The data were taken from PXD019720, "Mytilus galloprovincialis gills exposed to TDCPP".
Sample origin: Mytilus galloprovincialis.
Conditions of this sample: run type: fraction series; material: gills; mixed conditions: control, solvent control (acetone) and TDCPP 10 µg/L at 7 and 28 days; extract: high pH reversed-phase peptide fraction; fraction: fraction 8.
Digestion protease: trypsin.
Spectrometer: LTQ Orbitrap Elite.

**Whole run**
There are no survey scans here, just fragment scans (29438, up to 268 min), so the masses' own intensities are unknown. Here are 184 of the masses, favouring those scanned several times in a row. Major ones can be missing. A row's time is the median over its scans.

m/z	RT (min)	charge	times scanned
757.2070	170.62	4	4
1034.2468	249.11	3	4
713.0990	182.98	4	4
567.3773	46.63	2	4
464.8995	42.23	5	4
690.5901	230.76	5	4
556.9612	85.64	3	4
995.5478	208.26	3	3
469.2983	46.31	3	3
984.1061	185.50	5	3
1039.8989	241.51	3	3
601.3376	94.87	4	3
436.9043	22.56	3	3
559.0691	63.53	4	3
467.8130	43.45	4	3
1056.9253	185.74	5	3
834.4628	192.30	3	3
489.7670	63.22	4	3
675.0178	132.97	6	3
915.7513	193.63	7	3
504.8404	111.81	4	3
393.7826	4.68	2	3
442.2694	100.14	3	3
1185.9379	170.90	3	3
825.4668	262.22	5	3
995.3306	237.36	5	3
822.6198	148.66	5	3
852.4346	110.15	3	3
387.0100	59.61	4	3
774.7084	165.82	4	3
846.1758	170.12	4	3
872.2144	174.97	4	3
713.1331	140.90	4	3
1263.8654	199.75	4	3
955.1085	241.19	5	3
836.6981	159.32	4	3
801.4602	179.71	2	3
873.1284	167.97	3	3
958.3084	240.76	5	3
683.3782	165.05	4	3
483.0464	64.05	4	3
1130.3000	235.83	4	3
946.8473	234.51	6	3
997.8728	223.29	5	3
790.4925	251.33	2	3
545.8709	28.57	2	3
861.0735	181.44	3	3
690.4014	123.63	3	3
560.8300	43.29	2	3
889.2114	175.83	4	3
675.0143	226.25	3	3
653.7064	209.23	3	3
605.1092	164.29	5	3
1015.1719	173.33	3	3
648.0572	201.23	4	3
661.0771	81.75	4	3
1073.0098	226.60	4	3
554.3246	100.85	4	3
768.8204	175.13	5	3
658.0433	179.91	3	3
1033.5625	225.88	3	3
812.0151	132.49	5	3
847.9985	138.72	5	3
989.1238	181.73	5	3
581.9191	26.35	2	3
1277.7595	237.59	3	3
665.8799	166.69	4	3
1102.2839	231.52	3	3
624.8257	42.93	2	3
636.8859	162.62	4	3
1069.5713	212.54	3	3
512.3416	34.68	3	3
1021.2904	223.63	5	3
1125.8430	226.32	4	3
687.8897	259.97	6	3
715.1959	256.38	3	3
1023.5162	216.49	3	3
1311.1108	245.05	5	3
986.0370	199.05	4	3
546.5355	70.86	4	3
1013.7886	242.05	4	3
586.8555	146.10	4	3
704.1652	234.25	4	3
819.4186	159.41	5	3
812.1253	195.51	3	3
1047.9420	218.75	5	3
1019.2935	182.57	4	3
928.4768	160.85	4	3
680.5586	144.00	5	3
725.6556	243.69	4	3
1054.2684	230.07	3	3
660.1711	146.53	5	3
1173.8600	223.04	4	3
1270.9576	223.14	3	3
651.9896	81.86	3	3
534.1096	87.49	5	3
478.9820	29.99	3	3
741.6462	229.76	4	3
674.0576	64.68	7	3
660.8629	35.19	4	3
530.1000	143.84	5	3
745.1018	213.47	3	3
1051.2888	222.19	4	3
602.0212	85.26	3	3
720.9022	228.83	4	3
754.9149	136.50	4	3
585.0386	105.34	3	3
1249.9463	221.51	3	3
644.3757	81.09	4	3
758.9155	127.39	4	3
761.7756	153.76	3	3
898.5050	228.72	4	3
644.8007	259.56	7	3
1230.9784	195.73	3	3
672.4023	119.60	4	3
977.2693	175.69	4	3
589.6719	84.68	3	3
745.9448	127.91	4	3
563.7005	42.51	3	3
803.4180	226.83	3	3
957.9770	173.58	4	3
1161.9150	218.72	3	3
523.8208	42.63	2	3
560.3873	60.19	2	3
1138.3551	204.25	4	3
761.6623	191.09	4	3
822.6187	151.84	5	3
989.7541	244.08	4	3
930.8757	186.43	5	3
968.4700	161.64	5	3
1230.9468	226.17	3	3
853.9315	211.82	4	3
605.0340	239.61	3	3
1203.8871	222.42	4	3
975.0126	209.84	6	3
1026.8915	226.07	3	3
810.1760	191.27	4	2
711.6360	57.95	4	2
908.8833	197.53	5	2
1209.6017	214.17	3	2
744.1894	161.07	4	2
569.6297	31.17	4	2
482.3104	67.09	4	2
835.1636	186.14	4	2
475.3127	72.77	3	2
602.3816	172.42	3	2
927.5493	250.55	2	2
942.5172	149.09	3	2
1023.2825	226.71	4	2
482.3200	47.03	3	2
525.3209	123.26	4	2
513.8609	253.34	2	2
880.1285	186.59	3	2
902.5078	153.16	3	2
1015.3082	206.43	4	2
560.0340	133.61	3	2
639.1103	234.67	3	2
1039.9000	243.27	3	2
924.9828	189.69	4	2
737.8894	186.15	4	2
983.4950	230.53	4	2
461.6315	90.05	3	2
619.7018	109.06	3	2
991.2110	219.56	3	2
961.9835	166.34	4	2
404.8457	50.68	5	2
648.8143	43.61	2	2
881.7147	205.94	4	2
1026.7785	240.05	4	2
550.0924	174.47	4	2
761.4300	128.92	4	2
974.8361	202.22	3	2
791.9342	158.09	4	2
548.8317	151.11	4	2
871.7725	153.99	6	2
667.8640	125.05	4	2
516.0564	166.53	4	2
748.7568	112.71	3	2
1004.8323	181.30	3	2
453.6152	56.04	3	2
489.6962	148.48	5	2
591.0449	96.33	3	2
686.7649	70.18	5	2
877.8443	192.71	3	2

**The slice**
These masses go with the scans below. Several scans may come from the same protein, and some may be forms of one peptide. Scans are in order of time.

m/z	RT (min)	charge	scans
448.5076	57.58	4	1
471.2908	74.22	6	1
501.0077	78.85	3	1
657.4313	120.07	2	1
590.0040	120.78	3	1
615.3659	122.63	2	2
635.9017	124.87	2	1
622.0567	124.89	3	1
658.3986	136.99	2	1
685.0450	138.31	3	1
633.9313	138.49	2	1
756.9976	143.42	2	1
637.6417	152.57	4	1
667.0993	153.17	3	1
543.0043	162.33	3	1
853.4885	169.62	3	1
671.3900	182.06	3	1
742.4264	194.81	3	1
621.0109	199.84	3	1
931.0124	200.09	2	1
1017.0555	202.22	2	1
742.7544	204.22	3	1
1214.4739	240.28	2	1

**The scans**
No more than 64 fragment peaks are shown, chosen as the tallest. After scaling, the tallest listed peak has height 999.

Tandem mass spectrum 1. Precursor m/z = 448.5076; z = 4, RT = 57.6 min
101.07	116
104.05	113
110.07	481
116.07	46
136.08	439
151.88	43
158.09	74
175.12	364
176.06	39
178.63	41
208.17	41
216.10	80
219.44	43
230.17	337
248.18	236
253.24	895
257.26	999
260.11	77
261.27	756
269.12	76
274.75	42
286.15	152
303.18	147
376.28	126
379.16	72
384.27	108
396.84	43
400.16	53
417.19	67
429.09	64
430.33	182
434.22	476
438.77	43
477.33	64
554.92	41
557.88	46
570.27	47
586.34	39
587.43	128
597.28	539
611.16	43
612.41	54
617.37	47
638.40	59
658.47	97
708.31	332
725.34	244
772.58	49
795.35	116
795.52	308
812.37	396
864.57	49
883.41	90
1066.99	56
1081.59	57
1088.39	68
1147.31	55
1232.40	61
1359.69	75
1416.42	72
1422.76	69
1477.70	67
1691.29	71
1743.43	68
Ranking:
1) [TMT6plex]-K[TMT6plex]AHLASQYMQR 0.99
From: Polyadenylate-binding protein (MGAL_10B050146, A0A8B6FFL0)
Peak assignments: 101.07 (imm(Q)), 104.05 (imm(M)), 110.07 (imm(H)), 136.08 (imm(Y)), 158.09 (y1-17), 175.12 (y1), 216.10 (int. SQ), 230.17 (intact tag), 260.11 (int. MQ), 286.15 (y2-17), 303.18 (y2), 379.16 (int. SQY), 417.19 (y3-17), 434.22 (y3), 587.43 (b1), 597.28 (y4), 658.47 (b2), 708.31 (y5-17), 725.34 (y5), 795.35 (y6-17), 795.52 (b3), 812.37 (y6), 883.41 (y7)

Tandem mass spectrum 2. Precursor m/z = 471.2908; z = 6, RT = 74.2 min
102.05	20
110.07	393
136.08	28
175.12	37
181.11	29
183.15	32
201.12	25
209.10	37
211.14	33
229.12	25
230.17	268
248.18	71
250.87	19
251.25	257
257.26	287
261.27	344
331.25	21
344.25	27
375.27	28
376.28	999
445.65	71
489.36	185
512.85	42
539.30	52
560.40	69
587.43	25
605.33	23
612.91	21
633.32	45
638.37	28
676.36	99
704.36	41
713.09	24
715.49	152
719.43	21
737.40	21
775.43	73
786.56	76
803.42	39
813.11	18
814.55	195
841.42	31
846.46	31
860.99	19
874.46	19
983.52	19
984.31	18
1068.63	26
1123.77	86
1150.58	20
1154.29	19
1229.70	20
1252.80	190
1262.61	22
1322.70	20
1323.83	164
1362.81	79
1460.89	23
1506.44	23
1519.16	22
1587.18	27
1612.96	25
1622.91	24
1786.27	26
Ranking:
1) [TMT6plex]-K[TMT6plex]QVPLVEAHHNRPQAVALK[TMT6plex] 0.99
From: KH domain-containing, RNA-binding, signal transduction-associated protein 2 (MGAL_10B024109, A0A8B6BSC1)
Peak assignments: 102.05 (imm(E)), 110.07 (imm(H)), 181.11 (int. AH-28), 183.15 (int. PL-28), 201.12 (int. VE-28), 209.10 (int. AH), 211.14 (int. PL), 229.12 (int. VE), 230.17 (intact tag), 376.28 (y1), 489.36 (y2), 512.85 (b5(2+)), 560.40 (y3), 587.43 (b1), 715.49 (b2), 786.56 (a3), 814.55 (b3), 1123.77 (b6), 1252.80 (b7), 1323.83 (b8), 1362.81 (y10), 1460.89 (b9)

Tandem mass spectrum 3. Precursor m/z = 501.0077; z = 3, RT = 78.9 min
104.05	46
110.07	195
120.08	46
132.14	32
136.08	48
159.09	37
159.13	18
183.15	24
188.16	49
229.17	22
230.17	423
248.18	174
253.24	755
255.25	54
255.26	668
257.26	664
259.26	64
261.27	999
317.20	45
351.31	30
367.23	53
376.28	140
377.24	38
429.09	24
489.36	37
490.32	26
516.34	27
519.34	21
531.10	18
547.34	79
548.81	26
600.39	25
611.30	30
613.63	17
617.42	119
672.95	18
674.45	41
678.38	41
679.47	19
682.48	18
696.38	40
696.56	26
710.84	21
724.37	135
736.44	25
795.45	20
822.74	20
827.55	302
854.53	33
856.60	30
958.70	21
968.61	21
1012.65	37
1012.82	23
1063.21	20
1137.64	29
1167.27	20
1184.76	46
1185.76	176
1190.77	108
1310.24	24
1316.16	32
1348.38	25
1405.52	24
Ranking:
1) [TMT6plex]-SK[TMT6plex]PIQIK[TMT6plex] 0.90
From: Uracil-DNA glycosylase (MGAL_10B085143, A0A8B6EV41)
Peak assignments: 230.17 (intact tag), 317.20 (b1), 376.28 (y1), 489.36 (y2), 600.39 (y3-17), 617.42 (y3), 827.55 (y5), 1012.65 (b5)

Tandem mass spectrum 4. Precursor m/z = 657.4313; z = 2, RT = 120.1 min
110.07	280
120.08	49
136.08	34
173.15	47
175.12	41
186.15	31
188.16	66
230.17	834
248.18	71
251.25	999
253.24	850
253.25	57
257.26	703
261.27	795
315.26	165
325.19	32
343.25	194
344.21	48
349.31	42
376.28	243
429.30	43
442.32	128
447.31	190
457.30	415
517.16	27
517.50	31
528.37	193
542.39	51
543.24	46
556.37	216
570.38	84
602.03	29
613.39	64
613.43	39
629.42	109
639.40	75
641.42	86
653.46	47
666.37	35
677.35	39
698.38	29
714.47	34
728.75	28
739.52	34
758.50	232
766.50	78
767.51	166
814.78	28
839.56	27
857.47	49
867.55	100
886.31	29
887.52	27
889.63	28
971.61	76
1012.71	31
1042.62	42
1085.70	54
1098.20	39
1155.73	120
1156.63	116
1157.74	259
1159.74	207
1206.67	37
Ranking:
1) [TMT6plex]-LNVTPLAK[TMT6plex] 0.95
From: protein-glutamine gamma-glutamyltransferase (MGAL_10B067886, A0A8B6FD26)
Peak assignments: 230.17 (intact tag), 315.26 (a1), 343.25 (b1), 376.28 (y1), 429.30 (a2), 447.31 (y2), 457.30 (b2), 528.37 (a3), 542.39 (y3-18), 556.37 (b3), 639.40 (b4-18), 758.50 (y5), 839.56 (y6-18), 867.55 (b6), 971.61 (y7)

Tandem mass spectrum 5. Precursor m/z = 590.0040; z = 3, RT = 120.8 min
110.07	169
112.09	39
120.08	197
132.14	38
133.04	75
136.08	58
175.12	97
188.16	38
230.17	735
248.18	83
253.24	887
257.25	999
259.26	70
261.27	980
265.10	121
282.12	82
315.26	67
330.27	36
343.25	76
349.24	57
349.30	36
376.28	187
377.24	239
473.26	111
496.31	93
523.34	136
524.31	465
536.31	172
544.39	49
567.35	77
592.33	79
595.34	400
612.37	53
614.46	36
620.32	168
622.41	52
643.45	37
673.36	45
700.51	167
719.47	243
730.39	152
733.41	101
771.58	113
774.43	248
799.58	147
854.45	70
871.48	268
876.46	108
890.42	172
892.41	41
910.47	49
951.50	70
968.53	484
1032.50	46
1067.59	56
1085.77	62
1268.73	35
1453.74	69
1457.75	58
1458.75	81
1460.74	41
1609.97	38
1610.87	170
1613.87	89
Ranking:
1) [TMT6plex]-ENFLC[Carbamidomethyl]RPVFK[TMT6plex] 0.90
From: EF-hand domain-containing protein (MGAL_10B008306, A0A8B6GEP1)
Peak assignments: 112.09 (imm(R-17)), 120.08 (imm(F)), 133.04 (imm(C(cam))), 230.17 (intact tag), 376.28 (y1), 473.26 (b2), 523.34 (y2), 592.33 (a3), 620.32 (b3), 622.41 (y3), 719.47 (y4), 733.41 (b4), 1032.50 (b6-17)
Likely interfering peptide: [TMT6plex]-LK[TMT6plex]VPPPINQFR (3+, m/z 589.71): 175.12 (y1), 700.51 (b2), 774.43 (y6), 799.58 (b3), 871.48 (y7), 968.53 (y8), 1067.59 (y9)

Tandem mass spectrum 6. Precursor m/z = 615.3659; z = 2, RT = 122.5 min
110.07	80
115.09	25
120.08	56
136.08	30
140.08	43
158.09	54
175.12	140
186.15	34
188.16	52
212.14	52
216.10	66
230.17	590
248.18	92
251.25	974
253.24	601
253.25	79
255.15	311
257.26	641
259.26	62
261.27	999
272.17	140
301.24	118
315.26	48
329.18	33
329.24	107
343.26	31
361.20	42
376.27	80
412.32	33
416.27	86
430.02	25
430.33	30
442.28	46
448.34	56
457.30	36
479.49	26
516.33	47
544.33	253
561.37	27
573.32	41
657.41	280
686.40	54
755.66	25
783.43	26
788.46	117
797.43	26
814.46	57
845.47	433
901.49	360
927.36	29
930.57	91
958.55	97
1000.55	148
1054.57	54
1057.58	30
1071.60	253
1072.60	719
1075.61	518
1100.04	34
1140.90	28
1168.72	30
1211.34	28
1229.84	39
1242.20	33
Ranking:
1) [TMT6plex]-VSQIMGLPR 0.99
From: TLDc domain-containing protein (MGAL_10B008605, A0A8B6CYY9)
Peak assignments: 158.09 (y1-17), 175.12 (y1), 230.17 (intact tag), 255.15 (y2-17), 272.17 (y2), 301.24 (a1), 329.18 (int. SQI), 329.24 (b1), 416.27 (b2), 442.28 (y4), 516.33 (a3), 544.33 (b3), 573.32 (y5), 657.41 (b4), 686.40 (y6), 788.46 (b5), 797.43 (y7-17), 814.46 (y7), 845.47 (b6), 901.49 (y8), 930.57 (a7), 958.55 (b7)

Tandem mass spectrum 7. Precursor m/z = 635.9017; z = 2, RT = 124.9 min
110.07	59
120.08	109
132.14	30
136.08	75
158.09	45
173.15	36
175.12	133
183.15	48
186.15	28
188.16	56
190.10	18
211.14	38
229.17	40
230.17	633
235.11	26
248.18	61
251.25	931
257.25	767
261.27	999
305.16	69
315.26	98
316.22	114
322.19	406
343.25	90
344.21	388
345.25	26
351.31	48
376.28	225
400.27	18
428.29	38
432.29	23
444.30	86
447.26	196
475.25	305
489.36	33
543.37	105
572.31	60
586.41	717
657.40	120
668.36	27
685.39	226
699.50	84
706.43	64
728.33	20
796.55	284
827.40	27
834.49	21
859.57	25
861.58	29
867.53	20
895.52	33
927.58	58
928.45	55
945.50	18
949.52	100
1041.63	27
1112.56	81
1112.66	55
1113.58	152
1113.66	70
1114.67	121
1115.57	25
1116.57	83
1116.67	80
Ranking:
1) [TMT6plex]-NMPLPLK[TMT6plex] 0.99
From: Phenylalanyl-tRNA synthetase beta chain (MGAL_10B012203, A0A8B6DZJ3)
Peak assignments: 230.17 (intact tag), 316.22 (a1), 344.21 (b1), 376.28 (y1), 447.26 (a2), 475.25 (b2), 489.36 (y2), 572.31 (b3), 586.41 (y3), 657.40 (a4), 668.36 (b4-17), 685.39 (b4), 699.50 (y4), 796.55 (y5), 867.53 (a6), 895.52 (b6), 927.58 (y6)
Likely interfering peptide: [TMT6plex]-ITVYAGDFR (2+, m/z 635.85): 175.12 (y1), 322.19 (y2), 444.30 (b2), 543.37 (b3), 706.43 (b4), 834.49 (b6), 928.45 (y8), 949.52 (b7)

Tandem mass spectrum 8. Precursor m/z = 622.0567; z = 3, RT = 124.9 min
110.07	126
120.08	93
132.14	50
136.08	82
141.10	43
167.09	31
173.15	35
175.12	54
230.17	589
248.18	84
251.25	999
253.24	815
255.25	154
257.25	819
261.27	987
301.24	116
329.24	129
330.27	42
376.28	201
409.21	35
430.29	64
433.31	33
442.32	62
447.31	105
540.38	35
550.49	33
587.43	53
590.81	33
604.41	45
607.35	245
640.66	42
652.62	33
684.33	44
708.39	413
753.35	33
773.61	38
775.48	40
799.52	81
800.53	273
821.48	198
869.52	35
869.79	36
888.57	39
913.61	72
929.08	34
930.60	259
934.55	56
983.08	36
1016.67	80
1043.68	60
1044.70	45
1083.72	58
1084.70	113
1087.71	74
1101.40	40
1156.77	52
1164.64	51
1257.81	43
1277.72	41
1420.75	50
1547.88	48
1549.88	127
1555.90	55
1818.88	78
Ranking:
1) [TMT6plex]-K[TMT6plex]ITEILTC[Carbamidomethyl]AK[TMT6plex] 0.99
From: Dynein heavy chain, axonemal (MGAL_10B063052, A0A8B6HBF9)
Peak assignments: 230.17 (intact tag), 376.28 (y1), 430.29 (y2-17), 447.31 (y2), 587.43 (b1), 607.35 (y3), 708.39 (y4), 821.48 (y5), 930.60 (b4), 934.55 (y6), 1043.68 (b5), 1156.77 (b6), 1164.64 (y8), 1257.81 (b7), 1277.72 (y9)

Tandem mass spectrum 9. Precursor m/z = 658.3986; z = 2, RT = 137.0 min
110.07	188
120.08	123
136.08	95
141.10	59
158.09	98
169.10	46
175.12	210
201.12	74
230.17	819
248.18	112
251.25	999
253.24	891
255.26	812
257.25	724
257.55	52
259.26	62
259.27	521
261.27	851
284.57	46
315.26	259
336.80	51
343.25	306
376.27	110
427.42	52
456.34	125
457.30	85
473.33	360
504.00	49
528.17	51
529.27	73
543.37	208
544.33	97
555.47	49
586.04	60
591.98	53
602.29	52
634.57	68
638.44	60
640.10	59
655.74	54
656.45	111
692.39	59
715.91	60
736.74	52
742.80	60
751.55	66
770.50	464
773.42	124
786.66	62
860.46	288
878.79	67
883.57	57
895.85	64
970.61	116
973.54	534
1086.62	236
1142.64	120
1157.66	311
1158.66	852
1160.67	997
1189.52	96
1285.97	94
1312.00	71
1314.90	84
Ranking:
1) [TMT6plex]-LISLNLSGNR 0.99
From: Leucine-rich repeat-containing protein 71 (MGAL_10B038159, A0A8B6HPP0)
Peak assignments: 158.09 (y1-17), 175.12 (y1), 230.17 (intact tag), 315.26 (a1), 343.25 (b1), 456.34 (b2), 529.27 (y5-17), 543.37 (b3), 638.44 (b4-18), 656.45 (b4), 770.50 (b5), 773.42 (y7), 860.46 (y8), 883.57 (b6), 970.61 (b7), 973.54 (y9)

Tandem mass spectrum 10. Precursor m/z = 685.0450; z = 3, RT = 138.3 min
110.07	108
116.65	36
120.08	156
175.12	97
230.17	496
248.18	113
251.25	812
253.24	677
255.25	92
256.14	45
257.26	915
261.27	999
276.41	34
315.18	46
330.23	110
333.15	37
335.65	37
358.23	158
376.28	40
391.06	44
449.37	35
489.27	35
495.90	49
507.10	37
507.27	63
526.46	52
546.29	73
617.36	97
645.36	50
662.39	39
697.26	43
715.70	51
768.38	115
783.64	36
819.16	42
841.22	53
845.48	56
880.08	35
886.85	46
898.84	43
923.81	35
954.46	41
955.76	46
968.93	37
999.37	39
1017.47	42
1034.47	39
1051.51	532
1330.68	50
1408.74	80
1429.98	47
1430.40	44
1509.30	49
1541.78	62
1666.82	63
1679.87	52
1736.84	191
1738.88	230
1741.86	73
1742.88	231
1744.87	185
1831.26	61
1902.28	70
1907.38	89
Ranking:
1) [TMT6plex]-QMGVK[TMT6plex]PWNFGQFR 0.99
From: protein-glutamine gamma-glutamyltransferase (MGAL_10B067886, A0A8B6FD26)
Peak assignments: 120.08 (imm(F)), 175.12 (y1), 230.17 (intact tag), 330.23 (a1), 358.23 (b1), 489.27 (b2), 507.27 (y4), 546.29 (b3), 617.36 (a4), 645.36 (b4), 768.38 (y6), 954.46 (y7), 1034.47 (y8-17), 1051.51 (y8)

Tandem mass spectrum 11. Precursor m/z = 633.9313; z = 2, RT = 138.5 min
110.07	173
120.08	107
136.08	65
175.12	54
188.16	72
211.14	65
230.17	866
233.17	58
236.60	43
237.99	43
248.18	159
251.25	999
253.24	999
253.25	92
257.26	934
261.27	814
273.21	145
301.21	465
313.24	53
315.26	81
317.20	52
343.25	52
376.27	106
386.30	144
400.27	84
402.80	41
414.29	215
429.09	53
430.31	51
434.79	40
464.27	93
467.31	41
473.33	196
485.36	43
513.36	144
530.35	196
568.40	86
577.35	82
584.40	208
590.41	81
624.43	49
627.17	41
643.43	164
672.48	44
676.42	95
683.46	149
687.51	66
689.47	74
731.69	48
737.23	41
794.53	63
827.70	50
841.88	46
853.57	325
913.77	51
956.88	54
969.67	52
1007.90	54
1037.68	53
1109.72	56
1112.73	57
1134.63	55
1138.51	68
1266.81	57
Ranking:
1) [TMT6plex]-AIPLLGPK[TMT6plex] 0.98
From: Protein SYS1 (MGAL_10B042939, A0A8B6DNU1)
Peak assignments: 230.17 (intact tag), 273.21 (a1), 301.21 (b1), 376.27 (y1), 386.30 (a2), 414.29 (b2), 473.33 (y2), 530.35 (y3), 624.43 (b4), 643.43 (y4), 794.53 (b6), 853.57 (y6)

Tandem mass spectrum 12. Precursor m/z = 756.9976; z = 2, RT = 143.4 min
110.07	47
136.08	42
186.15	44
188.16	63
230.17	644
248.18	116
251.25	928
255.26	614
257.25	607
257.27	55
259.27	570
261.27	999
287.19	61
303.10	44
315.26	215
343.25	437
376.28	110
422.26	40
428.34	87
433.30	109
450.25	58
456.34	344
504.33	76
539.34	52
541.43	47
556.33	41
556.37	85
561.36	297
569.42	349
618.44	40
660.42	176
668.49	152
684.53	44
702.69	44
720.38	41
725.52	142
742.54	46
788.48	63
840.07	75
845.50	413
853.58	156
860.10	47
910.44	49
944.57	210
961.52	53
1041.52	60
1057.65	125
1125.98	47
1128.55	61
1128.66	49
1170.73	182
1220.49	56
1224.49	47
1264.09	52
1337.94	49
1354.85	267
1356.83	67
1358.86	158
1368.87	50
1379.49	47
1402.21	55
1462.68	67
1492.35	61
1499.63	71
Ranking:
1) [TMT6plex]-ILLVGQVGAGK[TMT6plex] 0.98
From: TLDc domain-containing protein (MGAL_10B008605, A0A8B6CYY9)
Peak assignments: 230.17 (intact tag), 315.26 (a1), 343.25 (b1), 376.28 (y1), 428.34 (a2), 433.30 (y2), 456.34 (b2), 504.33 (y3), 541.43 (a3), 561.36 (y4), 569.42 (b3), 660.42 (y5), 668.49 (b4), 725.52 (b5), 788.48 (y6), 845.50 (y7), 853.58 (b6), 944.57 (y8), 1057.65 (y9), 1170.73 (y10)

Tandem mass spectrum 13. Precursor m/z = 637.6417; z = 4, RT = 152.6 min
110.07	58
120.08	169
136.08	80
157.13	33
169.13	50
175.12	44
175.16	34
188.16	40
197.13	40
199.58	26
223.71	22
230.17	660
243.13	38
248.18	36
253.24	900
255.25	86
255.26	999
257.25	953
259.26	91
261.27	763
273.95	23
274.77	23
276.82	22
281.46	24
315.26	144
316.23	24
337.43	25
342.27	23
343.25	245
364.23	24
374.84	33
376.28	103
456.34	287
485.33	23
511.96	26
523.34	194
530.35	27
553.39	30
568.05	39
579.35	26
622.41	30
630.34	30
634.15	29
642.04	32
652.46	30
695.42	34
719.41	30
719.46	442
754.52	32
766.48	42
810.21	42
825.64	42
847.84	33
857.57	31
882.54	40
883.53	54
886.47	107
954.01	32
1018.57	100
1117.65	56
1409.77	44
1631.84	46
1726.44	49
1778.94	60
Relative to scan 5, this peptide measures about 779.55 Da heavier. The peaks in common include scan 5's y1, y2, y3 and y4.
Ranking:
1) [TMT6plex]-LLPVK[TMT6plex]ENFLC[Carbamidomethyl]RPVFK[TMT6plex] 0.99
From: EF-hand domain-containing protein (MGAL_10B008306, A0A8B6GEP1)
Peak assignments: 120.08 (imm(F)), 230.17 (intact tag), 315.26 (a1), 343.25 (b1), 376.28 (y1), 456.34 (b2), 523.34 (y2), 553.39 (b3), 622.41 (y3), 652.46 (b4), 719.46 (y4), 1018.57 (y6-17)

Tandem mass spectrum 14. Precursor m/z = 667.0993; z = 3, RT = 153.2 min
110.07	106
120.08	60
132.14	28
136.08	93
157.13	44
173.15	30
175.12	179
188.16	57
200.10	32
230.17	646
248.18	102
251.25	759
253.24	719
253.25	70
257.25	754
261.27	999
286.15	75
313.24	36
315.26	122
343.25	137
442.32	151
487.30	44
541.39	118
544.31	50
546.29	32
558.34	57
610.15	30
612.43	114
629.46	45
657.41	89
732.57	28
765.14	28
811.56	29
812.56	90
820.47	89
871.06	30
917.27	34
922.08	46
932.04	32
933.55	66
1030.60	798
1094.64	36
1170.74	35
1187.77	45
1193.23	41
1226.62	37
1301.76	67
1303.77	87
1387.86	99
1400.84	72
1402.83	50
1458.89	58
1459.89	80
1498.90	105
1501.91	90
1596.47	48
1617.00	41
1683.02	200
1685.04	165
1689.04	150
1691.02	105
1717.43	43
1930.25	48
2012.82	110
Ranking:
1) [TMT6plex]-IVVAK[TMT6plex]PLYVALAQR 0.99
From: Polyadenylate-binding protein (MGAL_10B050146, A0A8B6FFL0)
Peak assignments: 136.08 (imm(Y)), 175.12 (y1), 230.17 (intact tag), 286.15 (y2-17), 315.26 (a1), 343.25 (b1), 442.32 (b2), 487.30 (y4), 541.39 (b3), 544.31 (int. PLYVA), 558.34 (y5), 612.43 (b4), 657.41 (y6), 820.47 (y7), 933.55 (y8), 1030.60 (y9), 1387.86 (y10), 1458.89 (y11), 1459.89 (y11+i)

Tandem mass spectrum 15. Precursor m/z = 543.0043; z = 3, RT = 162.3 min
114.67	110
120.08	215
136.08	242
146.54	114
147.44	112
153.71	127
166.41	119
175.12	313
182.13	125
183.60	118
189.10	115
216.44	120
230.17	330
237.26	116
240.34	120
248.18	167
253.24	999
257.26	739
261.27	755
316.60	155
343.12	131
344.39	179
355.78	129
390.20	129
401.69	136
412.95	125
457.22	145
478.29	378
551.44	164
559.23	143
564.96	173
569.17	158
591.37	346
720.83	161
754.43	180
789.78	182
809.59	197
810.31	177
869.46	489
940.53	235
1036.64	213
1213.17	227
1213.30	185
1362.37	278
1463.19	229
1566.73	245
Ranking:
1) [TMT6plex]-TFLYDLLK[TMT6plex]R 0.98
From: EF-hand domain-containing protein (MGAL_10B008306, A0A8B6GEP1)
Peak assignments: 120.08 (imm(F)), 136.08 (imm(Y)), 175.12 (y1), 230.17 (intact tag), 478.29 (b2), 591.37 (b3), 754.43 (b4), 869.46 (b5), 1036.64 (y6)

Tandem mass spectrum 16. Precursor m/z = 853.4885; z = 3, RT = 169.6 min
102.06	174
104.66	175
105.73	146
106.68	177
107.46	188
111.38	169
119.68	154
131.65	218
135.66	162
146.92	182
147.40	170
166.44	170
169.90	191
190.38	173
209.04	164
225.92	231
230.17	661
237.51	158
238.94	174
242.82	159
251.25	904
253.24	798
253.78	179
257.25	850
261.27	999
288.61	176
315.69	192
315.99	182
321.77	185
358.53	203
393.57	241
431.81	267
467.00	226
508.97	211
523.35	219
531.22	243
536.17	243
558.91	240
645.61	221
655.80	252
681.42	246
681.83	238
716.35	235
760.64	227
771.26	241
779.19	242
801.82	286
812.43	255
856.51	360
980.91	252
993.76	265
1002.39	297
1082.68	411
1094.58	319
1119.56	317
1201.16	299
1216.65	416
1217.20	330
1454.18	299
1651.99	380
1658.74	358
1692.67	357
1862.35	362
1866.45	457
Ranking:
1) [TMT6plex]-TK[TMT6plex]PSNDDM[Oxidation]LIIYGLFK[TMT6plex] 0.90
From: Diazepam-binding inhibitor (GABA receptor modulator, acyl-CoA-binding protein) (MGAL_10B017802, A0A8B6GG94)
Peak assignments: 230.17 (intact tag), 523.35 (y2), 856.51 (y5), 1082.68 (y7), 1216.65 (b7)

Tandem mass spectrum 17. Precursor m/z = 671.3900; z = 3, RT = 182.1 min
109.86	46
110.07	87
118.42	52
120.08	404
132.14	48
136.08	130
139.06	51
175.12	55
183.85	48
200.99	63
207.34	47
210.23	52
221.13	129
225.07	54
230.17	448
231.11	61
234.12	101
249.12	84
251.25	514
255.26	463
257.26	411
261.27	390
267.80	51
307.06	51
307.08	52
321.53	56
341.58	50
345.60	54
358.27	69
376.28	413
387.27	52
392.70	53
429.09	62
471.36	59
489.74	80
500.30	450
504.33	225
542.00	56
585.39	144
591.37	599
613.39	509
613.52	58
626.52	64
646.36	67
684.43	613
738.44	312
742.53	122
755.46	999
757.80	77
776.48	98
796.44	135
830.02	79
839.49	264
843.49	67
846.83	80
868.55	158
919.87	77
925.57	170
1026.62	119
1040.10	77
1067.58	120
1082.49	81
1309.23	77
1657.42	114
Ranking:
1) [TMT6plex]-GVNIAALGTFTFSQK[TMT6plex] 0.99
From: CCDC81 HU domain-containing protein (MGAL_10B071219, A0A8B6FUQ9)
Peak assignments: 120.08 (imm(F)), 221.13 (int. TF-28), 230.17 (intact tag), 231.11 (int. TF-18), 249.12 (int. TF), 358.27 (a2), 376.28 (y1), 500.30 (b3), 504.33 (y2), 585.39 (a4), 591.37 (y3), 613.39 (b4), 684.43 (b5), 738.44 (y4), 755.46 (b6), 839.49 (y5), 868.55 (b7), 925.57 (b8), 1026.62 (b9)

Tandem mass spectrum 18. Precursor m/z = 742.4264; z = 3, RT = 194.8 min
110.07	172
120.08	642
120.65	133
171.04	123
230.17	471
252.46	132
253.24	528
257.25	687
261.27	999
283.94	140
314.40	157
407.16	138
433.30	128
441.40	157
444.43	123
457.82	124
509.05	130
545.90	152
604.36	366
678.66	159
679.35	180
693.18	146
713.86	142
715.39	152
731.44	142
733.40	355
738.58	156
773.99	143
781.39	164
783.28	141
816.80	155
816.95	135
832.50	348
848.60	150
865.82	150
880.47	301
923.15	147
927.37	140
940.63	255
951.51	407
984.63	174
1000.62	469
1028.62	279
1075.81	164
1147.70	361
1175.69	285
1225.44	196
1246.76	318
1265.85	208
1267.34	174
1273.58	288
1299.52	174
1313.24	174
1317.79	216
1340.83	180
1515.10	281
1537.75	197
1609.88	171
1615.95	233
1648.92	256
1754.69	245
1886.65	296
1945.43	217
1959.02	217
Ranking:
1) [TMT6plex]-RIWFPVFVAFEGNGK[TMT6plex] 0.99
From: Uncharacterized protein (MGAL_10B020783, A0A8B6FSK2)
Peak assignments: 120.08 (imm(F)), 230.17 (intact tag), 433.30 (y2), 604.36 (y4), 715.39 (y5-18), 733.40 (y5), 832.50 (b4), 880.47 (y6), 951.51 (y7), 1000.62 (a6), 1028.62 (b6), 1147.70 (a7), 1175.69 (b7)

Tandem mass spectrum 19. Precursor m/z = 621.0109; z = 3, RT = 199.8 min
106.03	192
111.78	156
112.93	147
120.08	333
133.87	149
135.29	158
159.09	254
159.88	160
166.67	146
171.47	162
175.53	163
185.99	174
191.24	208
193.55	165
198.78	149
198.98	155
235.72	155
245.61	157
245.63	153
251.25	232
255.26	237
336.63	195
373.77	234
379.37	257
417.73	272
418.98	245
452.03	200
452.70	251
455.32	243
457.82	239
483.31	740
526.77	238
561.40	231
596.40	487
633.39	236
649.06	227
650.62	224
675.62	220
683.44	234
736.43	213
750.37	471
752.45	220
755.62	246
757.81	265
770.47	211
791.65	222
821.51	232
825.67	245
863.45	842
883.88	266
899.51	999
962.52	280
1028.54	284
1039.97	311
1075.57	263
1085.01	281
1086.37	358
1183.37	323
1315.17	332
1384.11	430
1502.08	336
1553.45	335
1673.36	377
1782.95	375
Ranking:
1) [TMT6plex]-GPVLSSEVLQWFNR 0.99
From: Alpha/beta hydrolase fold-3 domain-containing protein (MGAL_10B028443, A0A8B6FEK5)
Peak assignments: 120.08 (imm(F)), 159.09 (imm(W)), 455.32 (a3), 483.31 (b3), 596.40 (b4), 683.44 (b5), 750.37 (y5), 752.45 (b6-18), 770.47 (b6), 863.45 (y6), 899.51 (b7), 962.52 (y7)

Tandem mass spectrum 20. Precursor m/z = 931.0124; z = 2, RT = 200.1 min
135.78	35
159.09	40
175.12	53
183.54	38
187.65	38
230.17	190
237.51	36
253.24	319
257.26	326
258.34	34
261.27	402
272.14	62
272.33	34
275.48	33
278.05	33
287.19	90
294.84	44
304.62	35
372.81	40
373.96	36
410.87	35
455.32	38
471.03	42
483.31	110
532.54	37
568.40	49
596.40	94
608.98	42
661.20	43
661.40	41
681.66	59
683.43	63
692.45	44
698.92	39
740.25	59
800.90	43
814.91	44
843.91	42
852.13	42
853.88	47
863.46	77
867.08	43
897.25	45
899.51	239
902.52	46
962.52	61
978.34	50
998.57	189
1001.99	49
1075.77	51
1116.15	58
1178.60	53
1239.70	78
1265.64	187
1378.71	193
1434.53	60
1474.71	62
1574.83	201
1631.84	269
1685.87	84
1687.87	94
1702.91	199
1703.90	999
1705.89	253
Same neutral mass as scan 19, at another charge and at about the same time. The peaks in common include scan 19's b3, b4, b5, b7, y6 and y7.
Ranking:
1) [TMT6plex]-GPVLSSEVLQWFNR 0.99
From: Alpha/beta hydrolase fold-3 domain-containing protein (MGAL_10B028443, A0A8B6FEK5)
Peak assignments: 159.09 (imm(W)), 175.12 (y1), 230.17 (intact tag), 272.14 (y2-17), 287.19 (b1), 455.32 (a3), 483.31 (b3), 568.40 (a4), 596.40 (b4), 683.43 (b5), 863.46 (y6), 899.51 (b7), 962.52 (y7), 998.57 (b8), 1178.60 (y9), 1265.64 (y10), 1378.71 (y11), 1574.83 (y13)

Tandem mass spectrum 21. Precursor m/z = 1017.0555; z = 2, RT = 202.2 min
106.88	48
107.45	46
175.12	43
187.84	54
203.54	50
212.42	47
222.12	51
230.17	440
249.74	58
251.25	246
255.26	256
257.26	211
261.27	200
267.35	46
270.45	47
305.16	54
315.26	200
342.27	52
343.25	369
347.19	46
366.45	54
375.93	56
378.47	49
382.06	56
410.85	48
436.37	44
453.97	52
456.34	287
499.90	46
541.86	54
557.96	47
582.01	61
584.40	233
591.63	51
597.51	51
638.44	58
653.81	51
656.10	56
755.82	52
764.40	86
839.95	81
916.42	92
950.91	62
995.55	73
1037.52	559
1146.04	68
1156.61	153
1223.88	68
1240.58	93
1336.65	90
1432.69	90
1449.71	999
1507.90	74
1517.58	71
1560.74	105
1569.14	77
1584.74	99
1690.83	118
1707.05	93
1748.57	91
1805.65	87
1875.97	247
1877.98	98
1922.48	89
Ranking:
1) [TMT6plex]-LLQPLSDC[Carbamidomethyl]ISAAVNFR 0.90
From: Adenylyl cyclase-associated protein (MGAL_10B040903, A0A8B6D2D4)
Peak assignments: 175.12 (y1), 230.17 (intact tag), 305.16 (y2-17), 315.26 (a1), 343.25 (b1), 456.34 (b2), 584.40 (b3), 764.40 (y7), 1037.52 (y9), 1156.61 (b8), 1432.69 (y13-17), 1449.71 (y13), 1560.74 (y14-17), 1690.83 (y15)

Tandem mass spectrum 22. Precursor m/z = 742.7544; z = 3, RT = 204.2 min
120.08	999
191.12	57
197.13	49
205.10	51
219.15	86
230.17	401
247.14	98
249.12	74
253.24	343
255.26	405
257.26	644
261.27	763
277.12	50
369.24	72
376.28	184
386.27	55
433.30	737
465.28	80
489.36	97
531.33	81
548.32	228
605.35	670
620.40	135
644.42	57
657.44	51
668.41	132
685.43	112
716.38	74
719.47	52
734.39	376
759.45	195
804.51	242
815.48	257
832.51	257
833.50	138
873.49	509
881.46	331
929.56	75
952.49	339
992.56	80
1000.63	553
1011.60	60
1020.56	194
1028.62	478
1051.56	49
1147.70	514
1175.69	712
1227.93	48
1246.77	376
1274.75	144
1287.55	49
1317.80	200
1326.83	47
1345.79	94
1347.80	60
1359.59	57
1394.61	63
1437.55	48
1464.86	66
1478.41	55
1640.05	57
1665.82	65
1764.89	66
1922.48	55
Relative to scan 18, this peptide measures about 0.98 Da heavier. Recurring here: scan 18's b4, b6, b7 and y2. Moved by the same mass: that scan's y4 to 605.35, y5 to 734.39, y6 to 881.46, y7 to 952.49.
Ranking:
1) [TMT6plex]-RIWFPVFVAFEGN[Deamidated]GK[TMT6plex] 0.99
From: Uncharacterized protein (MGAL_10B020783, A0A8B6FSK2)
Peak assignments: 120.08 (imm(F)), 197.13 (int. PV), 219.15 (int. VF-28), 230.17 (intact tag), 247.14 (int. VF), 249.12 (int. FE-28), 277.12 (int. FE), 376.28 (y1), 386.27 (b1), 433.30 (y2), 465.28 (b5(2+)), 548.32 (y3), 605.35 (y4), 657.44 (a3), 668.41 (b3-17), 685.43 (b3), 716.38 (y5-18), 734.39 (y5), 804.51 (a4), 815.48 (b4-17), 832.51 (b4), 881.46 (y6), 929.56 (b5), 952.49 (y7), 1000.63 (a6), 1011.60 (b6-17), 1028.62 (b6), 1051.56 (y8), 1147.70 (a7), 1175.69 (b7), 1246.77 (a8), 1274.75 (b8), 1317.80 (a9), 1345.79 (b9)

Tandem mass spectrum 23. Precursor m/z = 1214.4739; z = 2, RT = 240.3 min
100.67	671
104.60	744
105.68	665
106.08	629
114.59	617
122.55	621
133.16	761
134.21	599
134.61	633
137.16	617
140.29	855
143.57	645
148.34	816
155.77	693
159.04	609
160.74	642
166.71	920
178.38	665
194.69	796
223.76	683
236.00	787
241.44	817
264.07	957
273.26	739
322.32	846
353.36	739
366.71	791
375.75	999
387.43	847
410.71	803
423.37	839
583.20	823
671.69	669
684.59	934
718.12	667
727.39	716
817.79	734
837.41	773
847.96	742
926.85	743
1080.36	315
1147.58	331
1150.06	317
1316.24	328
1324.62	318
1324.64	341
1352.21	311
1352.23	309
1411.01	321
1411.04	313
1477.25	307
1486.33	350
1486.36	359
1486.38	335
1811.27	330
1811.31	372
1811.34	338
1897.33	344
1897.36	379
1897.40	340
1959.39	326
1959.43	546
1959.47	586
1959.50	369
Ranking: no peptide assigned

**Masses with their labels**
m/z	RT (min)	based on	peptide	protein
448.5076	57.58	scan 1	[TMT6plex]-K[TMT6plex]AHLASQYMQR	Polyadenylate-binding protein (A0A8B6FFL0)
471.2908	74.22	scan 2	[TMT6plex]-K[TMT6plex]QVPLVEAHHNRPQAVALK[TMT6plex]	KH domain-containing, RNA-binding, signal transduction-associated protein 2 (A0A8B6BSC1)
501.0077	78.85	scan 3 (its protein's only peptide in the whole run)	[TMT6plex]-SK[TMT6plex]PIQIK[TMT6plex]	Uracil-DNA glycosylase (A0A8B6EV41) (rests on one peptide)
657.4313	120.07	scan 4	[TMT6plex]-LNVTPLAK[TMT6plex]	protein-glutamine gamma-glutamyltransferase (A0A8B6FD26)
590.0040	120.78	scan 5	[TMT6plex]-ENFLC[Carbamidomethyl]RPVFK[TMT6plex]	EF-hand domain-containing protein (A0A8B6GEP1)
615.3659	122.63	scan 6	[TMT6plex]-VSQIMGLPR	TLDc domain-containing protein (A0A8B6CYY9)
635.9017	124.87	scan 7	[TMT6plex]-NMPLPLK[TMT6plex]	Phenylalanyl-tRNA synthetase beta chain (A0A8B6DZJ3)
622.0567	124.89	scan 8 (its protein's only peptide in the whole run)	[TMT6plex]-K[TMT6plex]ITEILTC[Carbamidomethyl]AK[TMT6plex]	Dynein heavy chain, axonemal (A0A8B6HBF9) (rests on one peptide)
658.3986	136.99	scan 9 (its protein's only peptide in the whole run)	[TMT6plex]-LISLNLSGNR	Leucine-rich repeat-containing protein 71 (A0A8B6HPP0) (rests on one peptide)
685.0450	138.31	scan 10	[TMT6plex]-QMGVK[TMT6plex]PWNFGQFR	protein-glutamine gamma-glutamyltransferase (A0A8B6FD26)
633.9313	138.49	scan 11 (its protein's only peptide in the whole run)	[TMT6plex]-AIPLLGPK[TMT6plex]	Protein SYS1 (A0A8B6DNU1) (rests on one peptide)
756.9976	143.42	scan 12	[TMT6plex]-ILLVGQVGAGK[TMT6plex]	TLDc domain-containing protein (A0A8B6CYY9)
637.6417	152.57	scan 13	[TMT6plex]-LLPVK[TMT6plex]ENFLC[Carbamidomethyl]RPVFK[TMT6plex]	EF-hand domain-containing protein (A0A8B6GEP1)
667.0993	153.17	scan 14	[TMT6plex]-IVVAK[TMT6plex]PLYVALAQR	Polyadenylate-binding protein (A0A8B6FFL0)
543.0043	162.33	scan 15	[TMT6plex]-TFLYDLLK[TMT6plex]R	EF-hand domain-containing protein (A0A8B6GEP1)
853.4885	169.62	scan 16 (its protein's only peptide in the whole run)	[TMT6plex]-TK[TMT6plex]PSNDDM[Oxidation]LIIYGLFK[TMT6plex]	Diazepam-binding inhibitor (GABA receptor modulator, acyl-CoA-binding protein) (A0A8B6GG94) (rests on one peptide)
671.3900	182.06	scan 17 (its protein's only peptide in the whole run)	[TMT6plex]-GVNIAALGTFTFSQK[TMT6plex]	CCDC81 HU domain-containing protein (A0A8B6FUQ9) (rests on one peptide)
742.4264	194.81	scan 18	[TMT6plex]-RIWFPVFVAFEGNGK[TMT6plex]	Uncharacterized protein (A0A8B6FSK2)
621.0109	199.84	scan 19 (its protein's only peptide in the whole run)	[TMT6plex]-GPVLSSEVLQWFNR	Alpha/beta hydrolase fold-3 domain-containing protein (A0A8B6FEK5) (rests on one peptide)
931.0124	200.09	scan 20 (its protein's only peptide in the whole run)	[TMT6plex]-GPVLSSEVLQWFNR	Alpha/beta hydrolase fold-3 domain-containing protein (A0A8B6FEK5) (rests on one peptide)
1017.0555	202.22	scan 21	[TMT6plex]-LLQPLSDC[Carbamidomethyl]ISAAVNFR	Adenylyl cyclase-associated protein (A0A8B6D2D4)
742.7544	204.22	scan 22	[TMT6plex]-RIWFPVFVAFEGN[Deamidated]GK[TMT6plex]	Uncharacterized protein (A0A8B6FSK2)
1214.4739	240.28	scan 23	unknown	-

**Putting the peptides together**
- Scans 1 and 14: 2 peptides of Polyadenylate-binding protein (MGAL_10B050146, A0A8B6FFL0). These scans cover residues 420-433 and 438-448 of its 1014 residues.
- Scans 4 and 10: 2 peptides of protein-glutamine gamma-glutamyltransferase (MGAL_10B067886, A0A8B6FD26). These scans cover residues 305-317 and 877-884 of its 1000 residues.
- Scans 5, 13 and 15: 3 peptides of EF-hand domain-containing protein (MGAL_10B008306, A0A8B6GEP1). These scans cover residues 20-28 and 67-81 of its 178 residues.
- Scans 6 and 12: 2 peptides of TLDc domain-containing protein (MGAL_10B008605, A0A8B6CYY9). These scans cover residues 243-253 and 429-437 of its 494 residues.